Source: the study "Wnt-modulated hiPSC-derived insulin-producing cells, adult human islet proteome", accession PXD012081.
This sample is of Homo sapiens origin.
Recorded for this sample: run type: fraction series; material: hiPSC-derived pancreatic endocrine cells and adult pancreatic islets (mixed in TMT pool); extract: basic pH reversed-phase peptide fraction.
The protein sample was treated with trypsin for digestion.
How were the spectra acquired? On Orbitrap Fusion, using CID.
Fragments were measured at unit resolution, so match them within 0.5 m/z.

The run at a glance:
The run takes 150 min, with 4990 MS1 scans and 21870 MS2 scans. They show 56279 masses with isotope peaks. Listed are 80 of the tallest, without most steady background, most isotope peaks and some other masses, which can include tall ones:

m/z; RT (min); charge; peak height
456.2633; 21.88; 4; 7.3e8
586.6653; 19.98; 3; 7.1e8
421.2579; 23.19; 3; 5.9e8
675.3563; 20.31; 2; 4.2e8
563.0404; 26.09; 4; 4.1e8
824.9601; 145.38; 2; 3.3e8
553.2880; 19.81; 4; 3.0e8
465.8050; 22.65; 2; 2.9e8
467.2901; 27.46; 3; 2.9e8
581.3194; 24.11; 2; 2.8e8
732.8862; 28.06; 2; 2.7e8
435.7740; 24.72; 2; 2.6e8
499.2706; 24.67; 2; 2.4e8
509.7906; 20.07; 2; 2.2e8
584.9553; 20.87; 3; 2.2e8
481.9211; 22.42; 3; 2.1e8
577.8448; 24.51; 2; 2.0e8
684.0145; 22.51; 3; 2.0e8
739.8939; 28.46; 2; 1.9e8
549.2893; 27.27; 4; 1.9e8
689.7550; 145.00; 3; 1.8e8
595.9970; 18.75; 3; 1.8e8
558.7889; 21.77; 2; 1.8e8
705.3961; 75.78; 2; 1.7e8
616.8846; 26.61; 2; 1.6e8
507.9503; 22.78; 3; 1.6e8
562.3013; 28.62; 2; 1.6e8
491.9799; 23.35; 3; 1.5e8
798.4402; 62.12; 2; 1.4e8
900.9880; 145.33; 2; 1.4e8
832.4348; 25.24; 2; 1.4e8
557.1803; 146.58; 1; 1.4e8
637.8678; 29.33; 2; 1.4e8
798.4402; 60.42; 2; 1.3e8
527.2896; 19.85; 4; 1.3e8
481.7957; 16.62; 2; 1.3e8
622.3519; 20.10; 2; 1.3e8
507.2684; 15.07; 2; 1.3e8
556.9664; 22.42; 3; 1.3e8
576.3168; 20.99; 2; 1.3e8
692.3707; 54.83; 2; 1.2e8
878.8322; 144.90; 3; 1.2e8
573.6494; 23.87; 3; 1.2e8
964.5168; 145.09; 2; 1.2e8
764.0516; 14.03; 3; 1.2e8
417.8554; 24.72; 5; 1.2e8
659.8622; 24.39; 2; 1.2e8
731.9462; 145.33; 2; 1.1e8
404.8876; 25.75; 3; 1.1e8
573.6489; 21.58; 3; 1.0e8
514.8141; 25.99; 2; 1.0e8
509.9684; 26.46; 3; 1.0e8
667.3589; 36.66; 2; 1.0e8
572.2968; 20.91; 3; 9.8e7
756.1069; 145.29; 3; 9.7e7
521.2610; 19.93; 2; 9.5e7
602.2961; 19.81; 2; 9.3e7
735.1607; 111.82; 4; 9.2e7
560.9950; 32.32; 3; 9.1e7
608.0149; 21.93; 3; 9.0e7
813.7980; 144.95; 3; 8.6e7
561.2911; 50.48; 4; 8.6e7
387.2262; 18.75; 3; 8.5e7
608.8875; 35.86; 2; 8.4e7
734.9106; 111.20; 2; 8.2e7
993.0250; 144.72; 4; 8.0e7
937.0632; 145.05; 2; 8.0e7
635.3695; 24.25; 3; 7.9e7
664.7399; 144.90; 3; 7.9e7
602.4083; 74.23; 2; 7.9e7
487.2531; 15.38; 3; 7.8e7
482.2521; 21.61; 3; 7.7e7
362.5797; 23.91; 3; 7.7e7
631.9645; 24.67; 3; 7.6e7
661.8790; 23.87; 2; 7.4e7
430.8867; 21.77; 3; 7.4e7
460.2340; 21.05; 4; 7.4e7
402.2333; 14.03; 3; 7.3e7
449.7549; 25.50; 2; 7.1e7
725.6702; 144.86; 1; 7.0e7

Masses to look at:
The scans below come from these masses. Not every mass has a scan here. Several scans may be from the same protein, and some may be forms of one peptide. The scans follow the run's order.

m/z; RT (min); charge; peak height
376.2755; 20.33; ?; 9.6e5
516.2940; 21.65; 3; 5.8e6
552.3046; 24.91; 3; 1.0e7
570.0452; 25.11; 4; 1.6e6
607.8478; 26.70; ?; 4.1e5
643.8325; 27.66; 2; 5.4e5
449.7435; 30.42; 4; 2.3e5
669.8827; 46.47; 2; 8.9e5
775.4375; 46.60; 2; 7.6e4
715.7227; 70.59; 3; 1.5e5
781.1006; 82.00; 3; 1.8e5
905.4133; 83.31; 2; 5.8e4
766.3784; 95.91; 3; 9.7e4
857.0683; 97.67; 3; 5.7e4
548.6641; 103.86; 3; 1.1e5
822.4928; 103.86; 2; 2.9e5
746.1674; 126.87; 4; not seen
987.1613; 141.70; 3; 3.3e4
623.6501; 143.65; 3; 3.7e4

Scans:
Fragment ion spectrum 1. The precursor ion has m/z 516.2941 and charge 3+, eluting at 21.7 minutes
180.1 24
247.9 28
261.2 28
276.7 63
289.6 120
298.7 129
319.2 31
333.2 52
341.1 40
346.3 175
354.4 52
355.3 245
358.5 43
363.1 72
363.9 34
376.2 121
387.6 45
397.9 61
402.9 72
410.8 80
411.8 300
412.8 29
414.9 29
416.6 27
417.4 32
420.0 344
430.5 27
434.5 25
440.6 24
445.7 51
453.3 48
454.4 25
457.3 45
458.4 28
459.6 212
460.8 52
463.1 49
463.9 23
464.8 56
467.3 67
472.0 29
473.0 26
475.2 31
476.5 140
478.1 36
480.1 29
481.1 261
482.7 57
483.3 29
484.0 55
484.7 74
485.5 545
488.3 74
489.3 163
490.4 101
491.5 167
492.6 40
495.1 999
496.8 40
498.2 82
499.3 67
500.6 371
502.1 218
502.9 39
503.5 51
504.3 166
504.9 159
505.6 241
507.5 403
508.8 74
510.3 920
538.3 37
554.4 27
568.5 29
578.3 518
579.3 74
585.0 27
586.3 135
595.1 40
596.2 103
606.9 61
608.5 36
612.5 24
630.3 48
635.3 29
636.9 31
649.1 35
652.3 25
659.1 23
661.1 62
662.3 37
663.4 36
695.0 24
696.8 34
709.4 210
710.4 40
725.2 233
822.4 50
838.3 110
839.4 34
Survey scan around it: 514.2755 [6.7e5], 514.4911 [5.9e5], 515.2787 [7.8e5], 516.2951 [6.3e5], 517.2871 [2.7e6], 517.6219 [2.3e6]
Annotated peaks:
- y1, 376.2
- y2, 491.5
- y3, 578.3
- y4, 725.2
- y5, 838.3
- y5^2, 420.0
- b2, 495.1
- b3, 596.2
- b3^2, 298.7
- b4, 709.4
- b4^2, 355.3
- b5, 822.4
- b5^2, 411.8
- b6^2, 485.5
- b4-H2O^2, 346.3
- y3^2 or b3-H2O^2, 289.6
- y6^2 or b6-H2O^2, 476.5
- b8^2 or y8-H2O^2, 586.3
- p-H2O^3, 510.3
- y2 13C, 492.6
- b4 13C, 710.4
- y5 13C, 839.4
First choice: [+229.1629]-QHTILM[+15.9949]SDK[+229.1629]
Estimated probability: 0.99
Close rivals: nothing close
Protein: Microtubule-actin cross-linking factor 1, isoforms 1/2/3/4/5 (MACF1, Q9UPN3)

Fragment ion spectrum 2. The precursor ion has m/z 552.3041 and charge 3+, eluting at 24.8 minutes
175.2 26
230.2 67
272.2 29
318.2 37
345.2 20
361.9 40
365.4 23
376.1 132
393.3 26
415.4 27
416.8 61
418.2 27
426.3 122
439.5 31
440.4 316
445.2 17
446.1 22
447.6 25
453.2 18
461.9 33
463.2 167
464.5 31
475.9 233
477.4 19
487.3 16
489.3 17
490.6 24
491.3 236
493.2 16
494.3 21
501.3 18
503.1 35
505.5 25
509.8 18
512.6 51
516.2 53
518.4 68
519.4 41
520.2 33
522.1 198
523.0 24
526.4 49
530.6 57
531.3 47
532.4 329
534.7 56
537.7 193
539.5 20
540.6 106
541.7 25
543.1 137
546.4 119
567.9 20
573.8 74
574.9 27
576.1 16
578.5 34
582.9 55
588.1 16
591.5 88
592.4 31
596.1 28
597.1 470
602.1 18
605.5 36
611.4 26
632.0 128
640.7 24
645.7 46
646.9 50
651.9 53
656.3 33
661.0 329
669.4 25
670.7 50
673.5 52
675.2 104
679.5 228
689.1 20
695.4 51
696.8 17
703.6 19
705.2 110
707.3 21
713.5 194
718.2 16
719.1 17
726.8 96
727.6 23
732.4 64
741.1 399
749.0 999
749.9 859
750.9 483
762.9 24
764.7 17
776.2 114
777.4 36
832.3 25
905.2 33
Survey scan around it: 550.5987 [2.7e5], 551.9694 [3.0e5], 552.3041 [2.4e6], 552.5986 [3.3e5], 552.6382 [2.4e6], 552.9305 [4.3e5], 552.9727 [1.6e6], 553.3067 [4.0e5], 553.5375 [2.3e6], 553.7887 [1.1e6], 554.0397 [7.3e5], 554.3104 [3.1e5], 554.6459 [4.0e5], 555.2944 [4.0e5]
Annotated peaks:
- y1, 175.2
- y3, 463.2
- y5, 705.2
- y6, 776.2
- y8^2, 632.0
- b1, 393.3
- b2^2, 376.1
- b3^2, 440.4
- b4^2, 475.9
- b5^2, 532.4
- b6^2, 597.1
- b7^2, 661.0
- b8^2, 741.1
- p-H2O^3, 546.4
First choice: [+229.1629]-YK[+229.1629]EALEQC[+57.0215]R
Estimated probability: 0.99
Close rivals: nothing close
Protein: Antigen peptide transporter 2 (TAP2, Q03519)

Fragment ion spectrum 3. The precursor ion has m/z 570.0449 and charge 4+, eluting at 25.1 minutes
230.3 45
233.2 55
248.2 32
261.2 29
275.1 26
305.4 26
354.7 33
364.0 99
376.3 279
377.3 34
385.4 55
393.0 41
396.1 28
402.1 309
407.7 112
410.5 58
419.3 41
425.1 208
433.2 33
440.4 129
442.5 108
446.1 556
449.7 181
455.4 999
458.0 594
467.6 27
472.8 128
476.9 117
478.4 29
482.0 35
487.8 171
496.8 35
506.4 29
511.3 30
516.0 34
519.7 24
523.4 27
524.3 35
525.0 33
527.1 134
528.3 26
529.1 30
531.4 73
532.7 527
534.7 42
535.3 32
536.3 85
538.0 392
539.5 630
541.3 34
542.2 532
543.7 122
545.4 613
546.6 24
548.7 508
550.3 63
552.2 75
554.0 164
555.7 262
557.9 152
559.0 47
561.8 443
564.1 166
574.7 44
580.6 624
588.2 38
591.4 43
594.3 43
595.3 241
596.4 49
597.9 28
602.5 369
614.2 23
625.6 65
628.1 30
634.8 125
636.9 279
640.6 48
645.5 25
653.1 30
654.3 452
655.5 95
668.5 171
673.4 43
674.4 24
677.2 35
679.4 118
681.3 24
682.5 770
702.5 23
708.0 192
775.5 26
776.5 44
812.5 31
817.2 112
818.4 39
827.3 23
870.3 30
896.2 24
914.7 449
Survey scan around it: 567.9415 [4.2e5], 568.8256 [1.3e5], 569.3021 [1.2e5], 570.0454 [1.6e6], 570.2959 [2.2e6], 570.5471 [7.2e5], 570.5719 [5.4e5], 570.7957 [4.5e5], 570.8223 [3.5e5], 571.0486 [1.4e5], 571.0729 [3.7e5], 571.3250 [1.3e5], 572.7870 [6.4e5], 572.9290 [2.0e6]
Annotated peaks:
- y1, 376.3
- y2, 539.5
- y3, 654.3
- y4, 817.2
- y5, 914.7
- y5^2, 458.0
- y6^2, 538.0
- y9^3, 561.8
- b3, 595.3
- b4^2, 476.9
- b5^2, 545.4
- b6^2, 602.5
- b6^3, 402.1
- b7^2, 682.5
- b7^3, 455.4
- b8^3, 487.8
- b9^3, 542.2
- b10^3, 580.6
- b11^3, 634.8
- y1 13C, 377.3
- b3 13C, 596.4
- y4 13C, 818.4
First choice: [+229.1629]-YSDK[+229.1629]HNC[+57.0215]PYDYK[+229.1629]
Estimated probability: 0.99
Close rivals: nothing close
Protein: AN1-type zinc finger protein 5 (ZFAND5, O76080)

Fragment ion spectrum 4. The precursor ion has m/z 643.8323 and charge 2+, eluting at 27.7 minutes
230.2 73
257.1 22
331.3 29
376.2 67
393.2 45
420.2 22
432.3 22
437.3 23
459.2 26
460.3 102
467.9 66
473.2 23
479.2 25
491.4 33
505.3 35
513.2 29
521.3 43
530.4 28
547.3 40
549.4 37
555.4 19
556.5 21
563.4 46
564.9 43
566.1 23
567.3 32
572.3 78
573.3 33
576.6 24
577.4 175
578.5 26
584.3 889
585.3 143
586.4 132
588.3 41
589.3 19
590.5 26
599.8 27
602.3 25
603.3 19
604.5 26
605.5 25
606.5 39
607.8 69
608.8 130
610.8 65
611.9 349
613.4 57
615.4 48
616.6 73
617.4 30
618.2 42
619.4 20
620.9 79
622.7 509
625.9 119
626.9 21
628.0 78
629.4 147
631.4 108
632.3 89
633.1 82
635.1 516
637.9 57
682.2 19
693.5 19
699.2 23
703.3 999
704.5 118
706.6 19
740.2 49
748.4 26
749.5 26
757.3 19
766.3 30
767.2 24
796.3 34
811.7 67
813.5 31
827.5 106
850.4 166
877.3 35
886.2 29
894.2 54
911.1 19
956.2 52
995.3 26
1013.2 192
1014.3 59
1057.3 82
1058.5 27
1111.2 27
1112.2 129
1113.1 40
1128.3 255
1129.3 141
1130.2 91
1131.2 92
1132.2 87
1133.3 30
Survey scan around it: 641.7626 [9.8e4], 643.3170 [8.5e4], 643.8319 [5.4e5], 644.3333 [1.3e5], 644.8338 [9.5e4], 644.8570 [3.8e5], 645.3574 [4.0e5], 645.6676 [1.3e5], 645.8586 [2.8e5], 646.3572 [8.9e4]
Annotated peaks:
- y3, 437.3
- y4, 584.3
- y6, 827.5
- b1, 331.3
- b2, 460.3
- b3, 588.3
- b4, 703.3
- b5, 850.4
- y3-NH3, 420.2
- y4-NH3, 567.3
- a2, 432.3
- p-H2O^2, 635.1
- y4 13C, 585.3
- b3 13C, 589.3
First choice: [+229.1629]-TEQDFYVR
Estimated probability: 0.99
Close rivals: nothing close
Protein: Transcription factor COE1 (EBF1, Q9UH73)

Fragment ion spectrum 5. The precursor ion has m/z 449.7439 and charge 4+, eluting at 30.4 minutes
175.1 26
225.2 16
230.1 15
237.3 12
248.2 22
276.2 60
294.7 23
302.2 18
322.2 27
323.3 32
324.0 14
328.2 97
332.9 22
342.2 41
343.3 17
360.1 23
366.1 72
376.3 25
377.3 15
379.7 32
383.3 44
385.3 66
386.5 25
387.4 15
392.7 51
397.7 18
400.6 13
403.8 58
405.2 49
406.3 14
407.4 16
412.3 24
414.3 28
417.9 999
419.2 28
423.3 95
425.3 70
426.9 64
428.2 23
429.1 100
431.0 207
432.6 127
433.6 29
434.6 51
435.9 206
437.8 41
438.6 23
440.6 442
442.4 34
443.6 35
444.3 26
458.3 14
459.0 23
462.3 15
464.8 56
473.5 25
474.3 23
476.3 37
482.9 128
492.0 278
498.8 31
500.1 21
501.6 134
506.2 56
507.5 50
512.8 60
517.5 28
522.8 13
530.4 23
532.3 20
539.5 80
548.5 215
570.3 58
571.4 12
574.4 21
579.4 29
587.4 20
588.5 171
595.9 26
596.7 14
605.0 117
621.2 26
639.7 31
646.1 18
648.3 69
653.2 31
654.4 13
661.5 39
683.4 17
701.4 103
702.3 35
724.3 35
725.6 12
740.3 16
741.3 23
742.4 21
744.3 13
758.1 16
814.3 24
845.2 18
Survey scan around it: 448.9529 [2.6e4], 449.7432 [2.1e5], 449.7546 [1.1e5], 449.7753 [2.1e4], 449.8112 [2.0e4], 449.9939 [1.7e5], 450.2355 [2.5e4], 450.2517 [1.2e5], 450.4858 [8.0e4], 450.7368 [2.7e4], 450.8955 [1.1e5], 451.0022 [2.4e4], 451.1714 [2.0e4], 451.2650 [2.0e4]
Annotated peaks:
- y1, 175.1
- y2, 276.2
- y3, 405.2
- y7^2, 423.3
- y8^2, 492.0
- y8^3, 328.2
- y9^2, 548.5
- y10^2, 605.0
- y11^3, 432.6
- b5, 701.4
- y8-H2O^2, 482.9
- y9-H2O^2, 539.5
- b4 or b9^2, 588.5
- y3 13C, 406.3
- b5 13C, 702.3
First choice: [+229.1629]-LSASLLHSHDTETR
Estimated probability: 0.99
Close rivals: nothing close
Protein: Guanine nucleotide-exchange factor SEC12 (PREB, Q9HCU5)

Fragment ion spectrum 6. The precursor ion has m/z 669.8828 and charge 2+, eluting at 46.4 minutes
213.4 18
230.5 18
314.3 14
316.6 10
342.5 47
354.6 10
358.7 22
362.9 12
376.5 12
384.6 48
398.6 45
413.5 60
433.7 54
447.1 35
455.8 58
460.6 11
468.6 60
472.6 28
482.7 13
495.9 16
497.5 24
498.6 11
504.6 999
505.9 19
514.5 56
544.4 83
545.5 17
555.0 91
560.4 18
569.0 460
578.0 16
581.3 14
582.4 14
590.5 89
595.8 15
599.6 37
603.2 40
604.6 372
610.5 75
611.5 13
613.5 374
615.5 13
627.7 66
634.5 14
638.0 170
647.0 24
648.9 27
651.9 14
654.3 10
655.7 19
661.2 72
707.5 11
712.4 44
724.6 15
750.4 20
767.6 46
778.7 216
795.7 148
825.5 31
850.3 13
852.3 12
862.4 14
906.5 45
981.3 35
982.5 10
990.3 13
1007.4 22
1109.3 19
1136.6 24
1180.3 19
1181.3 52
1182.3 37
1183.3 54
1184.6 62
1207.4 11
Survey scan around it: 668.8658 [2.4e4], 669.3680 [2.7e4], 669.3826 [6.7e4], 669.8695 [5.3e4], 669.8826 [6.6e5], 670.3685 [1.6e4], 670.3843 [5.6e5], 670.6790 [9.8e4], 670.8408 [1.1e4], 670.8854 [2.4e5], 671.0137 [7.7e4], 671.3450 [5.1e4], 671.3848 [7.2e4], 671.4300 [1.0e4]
Annotated peaks:
- y5, 544.4
- y8, 825.5
- b2, 514.5
- b3, 627.7
- b5, 795.7
- b7^2, 504.6
- b8, 1136.6
- b8^2, 569.0
- b9^2, 604.6
- b2-NH3, 497.5
- b3-NH3, 610.5
- b5-NH3, 778.7
- a3, 599.6
- p-H2O^2, 661.2
- y5 13C, 545.5
- b3-NH3 13C, 611.5
First choice: [+229.1629]-QRLPAPDEAI
Estimated probability: 0.99
Close rivals: nothing close
Protein: Glycogen phosphorylase, muscle form (PYGM, P11217)

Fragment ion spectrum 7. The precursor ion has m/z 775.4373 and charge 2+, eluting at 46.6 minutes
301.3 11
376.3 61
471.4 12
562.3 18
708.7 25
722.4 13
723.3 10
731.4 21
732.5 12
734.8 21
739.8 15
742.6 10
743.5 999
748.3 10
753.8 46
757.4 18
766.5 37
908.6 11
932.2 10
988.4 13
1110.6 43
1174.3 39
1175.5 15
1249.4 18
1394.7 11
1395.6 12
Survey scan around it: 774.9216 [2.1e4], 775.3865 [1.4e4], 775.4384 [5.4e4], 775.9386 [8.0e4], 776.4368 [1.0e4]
Annotated peaks:
- y1, 376.3
- y3, 562.3
- b5, 731.4
- p-H2O^2, 766.5
- b5 13C, 732.5
First choice: [+229.1629]-AGLM[+15.9949]LQEADK[+229.1629]
Estimated probability: 0.90
Close rivals: nothing close
Protein: Plastin-1 (PLS1, Q14651)

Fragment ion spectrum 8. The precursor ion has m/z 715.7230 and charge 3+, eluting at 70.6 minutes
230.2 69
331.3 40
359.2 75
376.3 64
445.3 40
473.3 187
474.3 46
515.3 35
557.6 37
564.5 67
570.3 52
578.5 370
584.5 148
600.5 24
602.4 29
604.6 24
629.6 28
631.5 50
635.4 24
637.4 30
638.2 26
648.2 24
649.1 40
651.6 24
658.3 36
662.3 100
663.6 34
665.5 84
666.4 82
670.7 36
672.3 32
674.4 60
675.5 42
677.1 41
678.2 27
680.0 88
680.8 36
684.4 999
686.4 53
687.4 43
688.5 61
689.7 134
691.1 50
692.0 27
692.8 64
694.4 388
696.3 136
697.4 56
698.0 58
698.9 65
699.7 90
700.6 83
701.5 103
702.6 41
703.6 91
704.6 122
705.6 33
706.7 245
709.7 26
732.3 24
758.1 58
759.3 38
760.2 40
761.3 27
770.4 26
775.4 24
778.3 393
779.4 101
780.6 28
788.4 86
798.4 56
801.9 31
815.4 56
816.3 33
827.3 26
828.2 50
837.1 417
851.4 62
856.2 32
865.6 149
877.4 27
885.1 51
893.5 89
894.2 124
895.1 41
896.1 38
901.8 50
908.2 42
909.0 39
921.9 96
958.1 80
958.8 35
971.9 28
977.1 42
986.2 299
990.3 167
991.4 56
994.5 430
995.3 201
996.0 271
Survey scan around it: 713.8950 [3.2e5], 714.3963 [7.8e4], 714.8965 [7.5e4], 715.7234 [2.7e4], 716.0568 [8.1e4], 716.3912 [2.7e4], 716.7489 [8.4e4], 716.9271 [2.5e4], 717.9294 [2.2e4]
Annotated peaks:
- y6, 778.3
- y7, 893.5
- y11^2, 788.4
- y12^2, 837.1
- y13^2, 894.2
- b1, 359.2
- b2, 473.3
- b3, 570.3
- b5, 798.4
- b6^2, 578.5
- b8^2, 684.4
- b11^2, 865.6
- b12^2, 921.9
- b13^2, 986.2
- y9-H2O^2, 665.5
- b2 13C, 474.3
- y6 13C, 779.4
First choice: [+229.1629]-ENPPMK[+229.1629]PDFSQLQR
Estimated probability: 0.99
Close rivals: nothing close
Protein: Histone chaperone ASF1B (ASF1B, Q9NVP2)

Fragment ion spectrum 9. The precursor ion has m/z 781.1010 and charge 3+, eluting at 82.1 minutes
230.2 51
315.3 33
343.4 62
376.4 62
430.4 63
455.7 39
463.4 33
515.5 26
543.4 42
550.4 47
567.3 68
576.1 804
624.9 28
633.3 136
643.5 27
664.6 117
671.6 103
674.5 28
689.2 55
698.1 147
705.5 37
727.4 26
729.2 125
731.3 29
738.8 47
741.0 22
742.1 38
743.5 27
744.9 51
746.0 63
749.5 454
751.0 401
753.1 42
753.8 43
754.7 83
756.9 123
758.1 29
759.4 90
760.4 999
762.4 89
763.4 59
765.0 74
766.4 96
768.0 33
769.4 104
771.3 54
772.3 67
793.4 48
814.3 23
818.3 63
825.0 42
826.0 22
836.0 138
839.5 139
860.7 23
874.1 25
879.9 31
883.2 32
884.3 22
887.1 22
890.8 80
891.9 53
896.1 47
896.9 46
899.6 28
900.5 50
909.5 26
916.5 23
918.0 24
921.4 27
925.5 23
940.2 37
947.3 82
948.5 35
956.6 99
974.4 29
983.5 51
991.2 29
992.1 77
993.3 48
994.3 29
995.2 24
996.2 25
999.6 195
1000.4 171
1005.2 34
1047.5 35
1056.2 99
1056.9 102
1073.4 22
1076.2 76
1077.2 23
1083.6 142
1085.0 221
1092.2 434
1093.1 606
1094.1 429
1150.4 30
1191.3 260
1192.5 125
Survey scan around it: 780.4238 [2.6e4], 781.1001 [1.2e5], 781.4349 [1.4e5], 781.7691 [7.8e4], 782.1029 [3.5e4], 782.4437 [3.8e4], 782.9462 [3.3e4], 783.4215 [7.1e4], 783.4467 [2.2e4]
Annotated peaks:
- y1, 376.4
- y2, 463.4
- y3, 550.4
- y4, 664.6
- y6^2, 576.1
- y7^2, 633.3
- y8^2, 698.1
- y9^2, 762.4
- y10^2, 836.0
- y12^2, 956.6
- b1, 343.4
- b2, 430.4
- b3, 543.4
- b4, 671.6
- b10^2, 839.5
- b9-H2O^2, 766.4
- a3, 515.5
First choice: [+229.1629]-LSLQFEEDK[+229.1629]ENSSK[+229.1629]
Estimated probability: 0.99
Close rivals: nothing close
Protein: Kinesin-like protein KIF15 (KIF15, Q9NS87)

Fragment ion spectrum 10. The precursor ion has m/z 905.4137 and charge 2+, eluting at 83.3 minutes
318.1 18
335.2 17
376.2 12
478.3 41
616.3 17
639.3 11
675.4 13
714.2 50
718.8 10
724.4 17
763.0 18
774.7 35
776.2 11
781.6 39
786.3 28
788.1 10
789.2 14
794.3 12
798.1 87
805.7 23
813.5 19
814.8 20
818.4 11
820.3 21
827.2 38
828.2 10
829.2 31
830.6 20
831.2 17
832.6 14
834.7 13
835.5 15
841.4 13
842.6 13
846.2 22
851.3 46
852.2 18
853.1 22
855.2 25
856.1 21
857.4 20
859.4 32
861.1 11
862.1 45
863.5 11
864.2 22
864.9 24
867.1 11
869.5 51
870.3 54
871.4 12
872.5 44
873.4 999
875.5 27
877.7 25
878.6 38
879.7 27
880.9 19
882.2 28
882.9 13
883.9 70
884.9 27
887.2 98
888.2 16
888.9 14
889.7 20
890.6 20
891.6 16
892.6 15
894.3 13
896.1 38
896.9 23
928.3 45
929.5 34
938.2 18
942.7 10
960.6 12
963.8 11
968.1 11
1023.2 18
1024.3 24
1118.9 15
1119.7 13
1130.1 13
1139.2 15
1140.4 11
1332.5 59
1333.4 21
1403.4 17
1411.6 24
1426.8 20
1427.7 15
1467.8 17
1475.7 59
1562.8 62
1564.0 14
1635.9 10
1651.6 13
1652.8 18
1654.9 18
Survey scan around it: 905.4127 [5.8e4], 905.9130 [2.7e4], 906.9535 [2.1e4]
Annotated peaks:
- y6, 887.2
- b10, 1475.7
- y6-H2O, 869.5
- y6-NH3, 870.3
- y6-NH3 13C, 871.4
- y6 13C, 888.2
First choice: [+229.1629]-LGSEC[+57.0215]M[+15.9949]YFLEC[+57.0215]R
Estimated probability: 0.90
Close rivals: nothing close
Protein: E3 ubiquitin-protein ligase RNF14 (RNF14, Q9UBS8)

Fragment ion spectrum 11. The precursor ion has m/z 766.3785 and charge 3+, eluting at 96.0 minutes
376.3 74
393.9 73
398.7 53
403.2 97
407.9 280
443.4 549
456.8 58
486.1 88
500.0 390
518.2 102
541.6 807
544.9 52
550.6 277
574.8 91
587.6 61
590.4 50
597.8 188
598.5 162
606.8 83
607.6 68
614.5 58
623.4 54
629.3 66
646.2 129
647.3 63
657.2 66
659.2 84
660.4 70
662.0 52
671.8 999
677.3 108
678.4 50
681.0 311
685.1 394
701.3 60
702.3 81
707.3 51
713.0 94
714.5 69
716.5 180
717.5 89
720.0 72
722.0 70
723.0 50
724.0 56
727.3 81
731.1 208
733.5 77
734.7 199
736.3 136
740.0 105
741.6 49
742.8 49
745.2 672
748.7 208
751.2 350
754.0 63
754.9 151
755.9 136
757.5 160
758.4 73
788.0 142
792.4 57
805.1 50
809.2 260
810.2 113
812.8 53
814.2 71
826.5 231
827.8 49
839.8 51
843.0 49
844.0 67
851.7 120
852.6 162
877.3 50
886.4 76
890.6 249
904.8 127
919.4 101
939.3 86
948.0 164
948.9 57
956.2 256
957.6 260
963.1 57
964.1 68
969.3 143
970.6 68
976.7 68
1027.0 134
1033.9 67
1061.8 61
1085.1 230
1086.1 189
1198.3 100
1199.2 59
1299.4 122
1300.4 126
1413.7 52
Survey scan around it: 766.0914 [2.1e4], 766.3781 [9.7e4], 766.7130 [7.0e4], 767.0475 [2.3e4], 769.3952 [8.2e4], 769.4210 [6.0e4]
Annotated peaks:
- y4, 403.2
- y5, 518.2
- y6, 646.2
- y7, 809.2
- y8, 956.2
- y9, 1085.1
- y10, 1198.3
- y11, 1299.4
- b4, 677.3
- b5, 814.2
- b6^2, 443.4
- b9^2, 606.8
- b10^2, 671.8
- b11^2, 745.2
- b12^2, 826.5
- b13^2, 890.6
- b14^2, 948.0
- b17^2, 1061.8
- b4-H2O, 659.2
- b9-H2O^2, 597.8
- b7^2 or y5-H2O, 500.0
- y6 13C, 647.3
- b4 13C, 678.4
- y7 13C, 810.2
- y9 13C, 1086.1
- y10 13C, 1199.2
First choice: [+229.1629]-C[+57.0215]SLSHAITLEFYQDGNGR
Estimated probability: 0.99
Close rivals: nothing close
Protein: BOS complex subunit NOMO2 (NOMO2, Q5JPE7) (or a close relative)

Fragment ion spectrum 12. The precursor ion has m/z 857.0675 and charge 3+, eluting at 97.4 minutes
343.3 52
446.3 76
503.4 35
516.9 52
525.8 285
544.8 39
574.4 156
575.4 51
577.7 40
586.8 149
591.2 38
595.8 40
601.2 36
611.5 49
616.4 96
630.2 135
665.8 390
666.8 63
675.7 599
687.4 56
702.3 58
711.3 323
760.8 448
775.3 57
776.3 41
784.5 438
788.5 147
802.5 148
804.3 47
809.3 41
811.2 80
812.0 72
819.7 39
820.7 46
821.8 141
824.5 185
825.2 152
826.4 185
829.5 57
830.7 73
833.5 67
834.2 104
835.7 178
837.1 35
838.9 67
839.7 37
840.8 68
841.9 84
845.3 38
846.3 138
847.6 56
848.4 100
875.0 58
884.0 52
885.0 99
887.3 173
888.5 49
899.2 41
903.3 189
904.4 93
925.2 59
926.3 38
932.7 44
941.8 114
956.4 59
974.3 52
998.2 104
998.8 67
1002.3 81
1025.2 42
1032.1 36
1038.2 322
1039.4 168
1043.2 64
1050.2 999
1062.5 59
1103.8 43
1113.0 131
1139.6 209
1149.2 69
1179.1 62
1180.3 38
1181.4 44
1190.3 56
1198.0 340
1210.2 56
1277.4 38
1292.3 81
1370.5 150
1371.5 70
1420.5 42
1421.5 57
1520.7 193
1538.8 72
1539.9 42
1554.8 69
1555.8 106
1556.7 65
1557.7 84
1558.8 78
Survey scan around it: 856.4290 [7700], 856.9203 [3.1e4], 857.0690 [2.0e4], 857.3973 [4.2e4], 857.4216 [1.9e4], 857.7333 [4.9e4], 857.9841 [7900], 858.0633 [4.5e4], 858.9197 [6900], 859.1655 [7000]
Annotated peaks:
- y4, 446.3
- y5, 574.4
- y7, 802.5
- b6, 833.5
- b11, 1420.5
- b11^2, 711.3
- b12^2, 784.5
- b13^2, 834.2
- b15^2, 941.8
- b17^2, 1062.5
- b20^2, 1198.0
- b19-H2O^2, 1139.6
- y20^2 or b18^2, 1113.0
First choice: [+229.1629]-DNGDVCQDCIQM[+15.9949]VTDIQTAVR
Estimated probability: 0.90
Close rivals: nothing close
Protein: Prosaposin (PSAP, P07602)

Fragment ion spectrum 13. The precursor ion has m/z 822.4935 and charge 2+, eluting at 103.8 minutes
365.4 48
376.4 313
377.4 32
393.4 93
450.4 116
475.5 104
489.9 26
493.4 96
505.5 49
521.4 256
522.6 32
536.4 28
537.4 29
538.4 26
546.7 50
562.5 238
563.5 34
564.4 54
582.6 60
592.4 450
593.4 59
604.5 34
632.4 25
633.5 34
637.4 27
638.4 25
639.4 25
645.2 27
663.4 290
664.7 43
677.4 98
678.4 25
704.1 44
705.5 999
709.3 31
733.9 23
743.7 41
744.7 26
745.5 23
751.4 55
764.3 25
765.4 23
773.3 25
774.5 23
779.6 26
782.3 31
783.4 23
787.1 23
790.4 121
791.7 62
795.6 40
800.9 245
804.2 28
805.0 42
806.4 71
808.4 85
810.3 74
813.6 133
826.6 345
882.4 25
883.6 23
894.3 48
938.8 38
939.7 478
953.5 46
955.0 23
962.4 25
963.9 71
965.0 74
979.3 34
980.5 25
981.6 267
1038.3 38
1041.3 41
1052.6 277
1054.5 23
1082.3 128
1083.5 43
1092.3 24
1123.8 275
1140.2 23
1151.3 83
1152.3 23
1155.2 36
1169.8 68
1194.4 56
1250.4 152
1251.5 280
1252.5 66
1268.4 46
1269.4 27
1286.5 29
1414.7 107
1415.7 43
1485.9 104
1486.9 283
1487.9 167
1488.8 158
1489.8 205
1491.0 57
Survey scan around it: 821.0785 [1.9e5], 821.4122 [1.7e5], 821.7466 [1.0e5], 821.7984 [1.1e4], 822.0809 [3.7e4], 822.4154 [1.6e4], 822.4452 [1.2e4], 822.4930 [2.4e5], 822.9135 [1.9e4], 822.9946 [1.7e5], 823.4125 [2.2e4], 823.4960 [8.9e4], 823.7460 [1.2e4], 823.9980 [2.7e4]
Annotated peaks:
- y1, 376.4
- y2, 475.5
- y3, 562.5
- y4, 663.4
- y5, 826.6
- y6, 939.7
- y8, 1123.8
- b1, 393.4
- b2, 450.4
- b3, 521.4
- b4, 592.4
- b5, 705.5
- b7, 981.6
- b9, 1169.8
- a1, 365.4
- a3, 493.4
- a4, 564.4
- p-H2O^2, 813.6
- y1 13C, 377.4
- b3 13C, 522.6
- y3 13C, 563.5
- b4 13C, 593.4
First choice: [+229.1629]-YGAALIYTSVK[+229.1629]
Estimated probability: 0.99
Close rivals: nothing close
Protein: Cytoplasmic dynein 1 light intermediate chain 1 (DYNC1LI1, Q9Y6G9) (or a close relative)

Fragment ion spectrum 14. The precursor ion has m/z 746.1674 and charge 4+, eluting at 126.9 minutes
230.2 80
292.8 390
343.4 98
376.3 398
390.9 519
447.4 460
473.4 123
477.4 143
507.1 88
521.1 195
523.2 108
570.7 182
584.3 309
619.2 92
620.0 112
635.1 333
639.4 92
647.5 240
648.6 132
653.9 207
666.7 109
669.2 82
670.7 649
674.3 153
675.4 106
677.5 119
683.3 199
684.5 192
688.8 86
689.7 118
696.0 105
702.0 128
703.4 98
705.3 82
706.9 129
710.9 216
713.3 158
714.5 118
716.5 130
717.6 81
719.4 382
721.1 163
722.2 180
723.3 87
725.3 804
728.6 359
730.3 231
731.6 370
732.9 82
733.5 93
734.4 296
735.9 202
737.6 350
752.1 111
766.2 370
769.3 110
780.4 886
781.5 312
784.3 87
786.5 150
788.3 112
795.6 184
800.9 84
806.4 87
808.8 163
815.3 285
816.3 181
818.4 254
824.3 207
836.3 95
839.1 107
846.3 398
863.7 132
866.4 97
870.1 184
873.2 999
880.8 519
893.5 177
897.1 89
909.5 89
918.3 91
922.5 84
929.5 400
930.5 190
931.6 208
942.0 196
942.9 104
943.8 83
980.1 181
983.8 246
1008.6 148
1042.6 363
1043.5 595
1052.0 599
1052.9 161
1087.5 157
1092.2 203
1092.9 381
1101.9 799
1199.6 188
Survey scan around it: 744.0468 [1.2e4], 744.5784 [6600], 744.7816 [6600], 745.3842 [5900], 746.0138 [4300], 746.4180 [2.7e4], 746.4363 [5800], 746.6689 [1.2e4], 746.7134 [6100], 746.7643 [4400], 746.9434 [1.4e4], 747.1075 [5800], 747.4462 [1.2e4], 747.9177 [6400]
Annotated peaks:
- y1, 376.3
- y2, 447.4
- y4, 683.3
- y5, 780.4
- y5^2, 390.9
- y22^3, 880.8
- b11^2, 766.2
- b13^2, 873.2
- b14^2, 929.5
- b15^2, 980.1
- b16^2, 1008.6
- b17^2, 1052.0
- b18^2, 1101.9
- y3^2 or b4^2, 292.8
- y3 or b4, 584.3
- y19^2 or b20^2, 1199.6
- y5 13C, 781.5
First choice: [+229.1629]-LPSGQYLQREEVDLTGSVPVHAK[+229.1629]
Estimated probability: 0.99
Close rivals: nothing close
Protein: Leucine--tRNA ligase, mitochondrial (LARS2, Q15031)

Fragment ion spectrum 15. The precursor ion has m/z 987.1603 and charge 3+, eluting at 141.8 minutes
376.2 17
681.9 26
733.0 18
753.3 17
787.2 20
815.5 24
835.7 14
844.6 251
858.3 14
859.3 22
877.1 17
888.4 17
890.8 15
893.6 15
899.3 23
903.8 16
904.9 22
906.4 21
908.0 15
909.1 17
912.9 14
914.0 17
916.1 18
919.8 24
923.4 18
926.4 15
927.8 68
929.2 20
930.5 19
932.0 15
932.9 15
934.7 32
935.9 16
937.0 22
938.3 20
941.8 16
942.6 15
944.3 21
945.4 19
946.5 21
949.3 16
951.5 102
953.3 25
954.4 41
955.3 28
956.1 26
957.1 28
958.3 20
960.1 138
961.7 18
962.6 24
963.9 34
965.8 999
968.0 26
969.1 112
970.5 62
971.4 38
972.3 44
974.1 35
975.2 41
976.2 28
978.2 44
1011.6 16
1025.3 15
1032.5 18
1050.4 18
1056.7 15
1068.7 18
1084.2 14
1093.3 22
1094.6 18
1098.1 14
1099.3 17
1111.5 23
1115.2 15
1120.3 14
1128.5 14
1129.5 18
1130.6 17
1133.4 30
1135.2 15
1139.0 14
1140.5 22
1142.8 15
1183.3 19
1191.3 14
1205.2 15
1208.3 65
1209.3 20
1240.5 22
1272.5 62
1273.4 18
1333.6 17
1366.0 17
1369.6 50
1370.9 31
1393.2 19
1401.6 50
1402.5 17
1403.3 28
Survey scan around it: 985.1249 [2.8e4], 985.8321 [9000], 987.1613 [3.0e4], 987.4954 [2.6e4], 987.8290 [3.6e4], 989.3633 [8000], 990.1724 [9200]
Annotated peaks:
- y6, 970.5
- b9^2, 681.9
- b12^2, 844.6
- y6 13C, 971.4
First choice: [+229.1629]-WAENEFSLRPIDSNTFEM[+15.9949]NGK[+229.1629]
Estimated probability: 0.99
Close rivals: nothing close
Protein: Transcription factor ETV6 (ETV6, P41212)

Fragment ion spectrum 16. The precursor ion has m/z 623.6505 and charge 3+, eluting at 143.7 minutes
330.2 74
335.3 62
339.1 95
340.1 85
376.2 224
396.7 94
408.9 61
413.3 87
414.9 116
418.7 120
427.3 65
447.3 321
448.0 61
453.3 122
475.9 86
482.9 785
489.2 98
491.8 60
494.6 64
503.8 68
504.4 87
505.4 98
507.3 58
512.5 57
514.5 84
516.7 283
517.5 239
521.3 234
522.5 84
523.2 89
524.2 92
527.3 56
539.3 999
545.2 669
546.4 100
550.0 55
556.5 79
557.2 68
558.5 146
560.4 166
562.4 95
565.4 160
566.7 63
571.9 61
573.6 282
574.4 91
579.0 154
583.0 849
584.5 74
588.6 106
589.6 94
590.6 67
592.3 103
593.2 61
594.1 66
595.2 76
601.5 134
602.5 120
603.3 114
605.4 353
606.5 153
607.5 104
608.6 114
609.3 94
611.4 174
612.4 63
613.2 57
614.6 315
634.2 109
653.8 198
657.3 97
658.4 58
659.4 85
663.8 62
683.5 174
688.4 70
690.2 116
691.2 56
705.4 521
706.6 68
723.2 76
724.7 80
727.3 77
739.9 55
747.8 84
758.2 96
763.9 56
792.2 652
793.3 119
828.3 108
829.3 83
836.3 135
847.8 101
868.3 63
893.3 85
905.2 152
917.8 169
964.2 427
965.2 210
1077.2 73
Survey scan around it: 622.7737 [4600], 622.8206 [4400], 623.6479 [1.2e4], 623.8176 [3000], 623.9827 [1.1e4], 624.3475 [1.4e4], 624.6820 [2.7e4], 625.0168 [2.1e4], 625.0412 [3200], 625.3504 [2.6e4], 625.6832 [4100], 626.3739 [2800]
Annotated peaks:
- y3, 448.0
- y4, 545.2
- y5, 705.4
- y6, 792.2
- y7, 905.2
- y7^2, 453.3
- b4, 723.2
- b5, 836.3
- b6, 893.3
- b6^2, 447.3
- b7, 964.2
- b7^2, 482.9
- b8^2, 539.3
- b9^2, 583.0
- b13^2, 847.8
- y4 13C, 546.4
- y6 13C, 793.3
- b7 13C, 965.2
First choice: [+229.1629]-YGSWLGAISC[+57.0215]PIC[+57.0215]R
Estimated probability: 0.99
Close rivals: nothing close
Protein: E3 ubiquitin-protein ligase RNF170 (RNF170, Q96K19)

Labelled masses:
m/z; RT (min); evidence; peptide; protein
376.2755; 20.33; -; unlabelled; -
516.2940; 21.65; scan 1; [+229.1629]-QHTILM[+15.9949]SDK[+229.1629]; MACF1
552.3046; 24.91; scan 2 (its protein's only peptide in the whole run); [+229.1629]-YK[+229.1629]EALEQC[+57.0215]R; TAP2 (rests on one peptide)
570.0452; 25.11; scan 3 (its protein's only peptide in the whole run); [+229.1629]-YSDK[+229.1629]HNC[+57.0215]PYDYK[+229.1629]; ZFAND5 (rests on one peptide)
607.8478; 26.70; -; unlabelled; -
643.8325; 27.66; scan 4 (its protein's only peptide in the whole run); [+229.1629]-TEQDFYVR; EBF1 (rests on one peptide)
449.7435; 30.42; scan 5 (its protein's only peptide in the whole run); [+229.1629]-LSASLLHSHDTETR; PREB (rests on one peptide)
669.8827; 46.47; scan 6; [+229.1629]-QRLPAPDEAI; PYGM
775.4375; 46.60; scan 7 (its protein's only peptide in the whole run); [+229.1629]-AGLM[+15.9949]LQEADK[+229.1629]; PLS1 (rests on one peptide)
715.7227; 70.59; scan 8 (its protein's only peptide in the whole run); [+229.1629]-ENPPMK[+229.1629]PDFSQLQR; ASF1B (rests on one peptide)
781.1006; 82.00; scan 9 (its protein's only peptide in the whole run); [+229.1629]-LSLQFEEDK[+229.1629]ENSSK[+229.1629]; KIF15 (rests on one peptide)
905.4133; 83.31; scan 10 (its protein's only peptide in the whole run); [+229.1629]-LGSEC[+57.0215]M[+15.9949]YFLEC[+57.0215]R; RNF14 (rests on one peptide)
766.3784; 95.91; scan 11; [+229.1629]-C[+57.0215]SLSHAITLEFYQDGNGR; NOMO2 (or a close relative)
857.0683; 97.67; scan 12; [+229.1629]-DNGDVCQDCIQM[+15.9949]VTDIQTAVR; PSAP
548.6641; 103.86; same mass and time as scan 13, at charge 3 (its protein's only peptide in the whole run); [+229.1629]-YGAALIYTSVK[+229.1629]; DYNC1LI1 (or a close relative) (rests on one peptide)
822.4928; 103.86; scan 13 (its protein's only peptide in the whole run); [+229.1629]-YGAALIYTSVK[+229.1629]; DYNC1LI1 (or a close relative) (rests on one peptide)
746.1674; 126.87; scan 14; [+229.1629]-LPSGQYLQREEVDLTGSVPVHAK[+229.1629]; LARS2
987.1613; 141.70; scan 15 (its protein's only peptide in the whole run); [+229.1629]-WAENEFSLRPIDSNTFEM[+15.9949]NGK[+229.1629]; ETV6 (rests on one peptide)
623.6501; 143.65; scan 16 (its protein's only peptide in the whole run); [+229.1629]-YGSWLGAISC[+57.0215]PIC[+57.0215]R; RNF170 (rests on one peptide)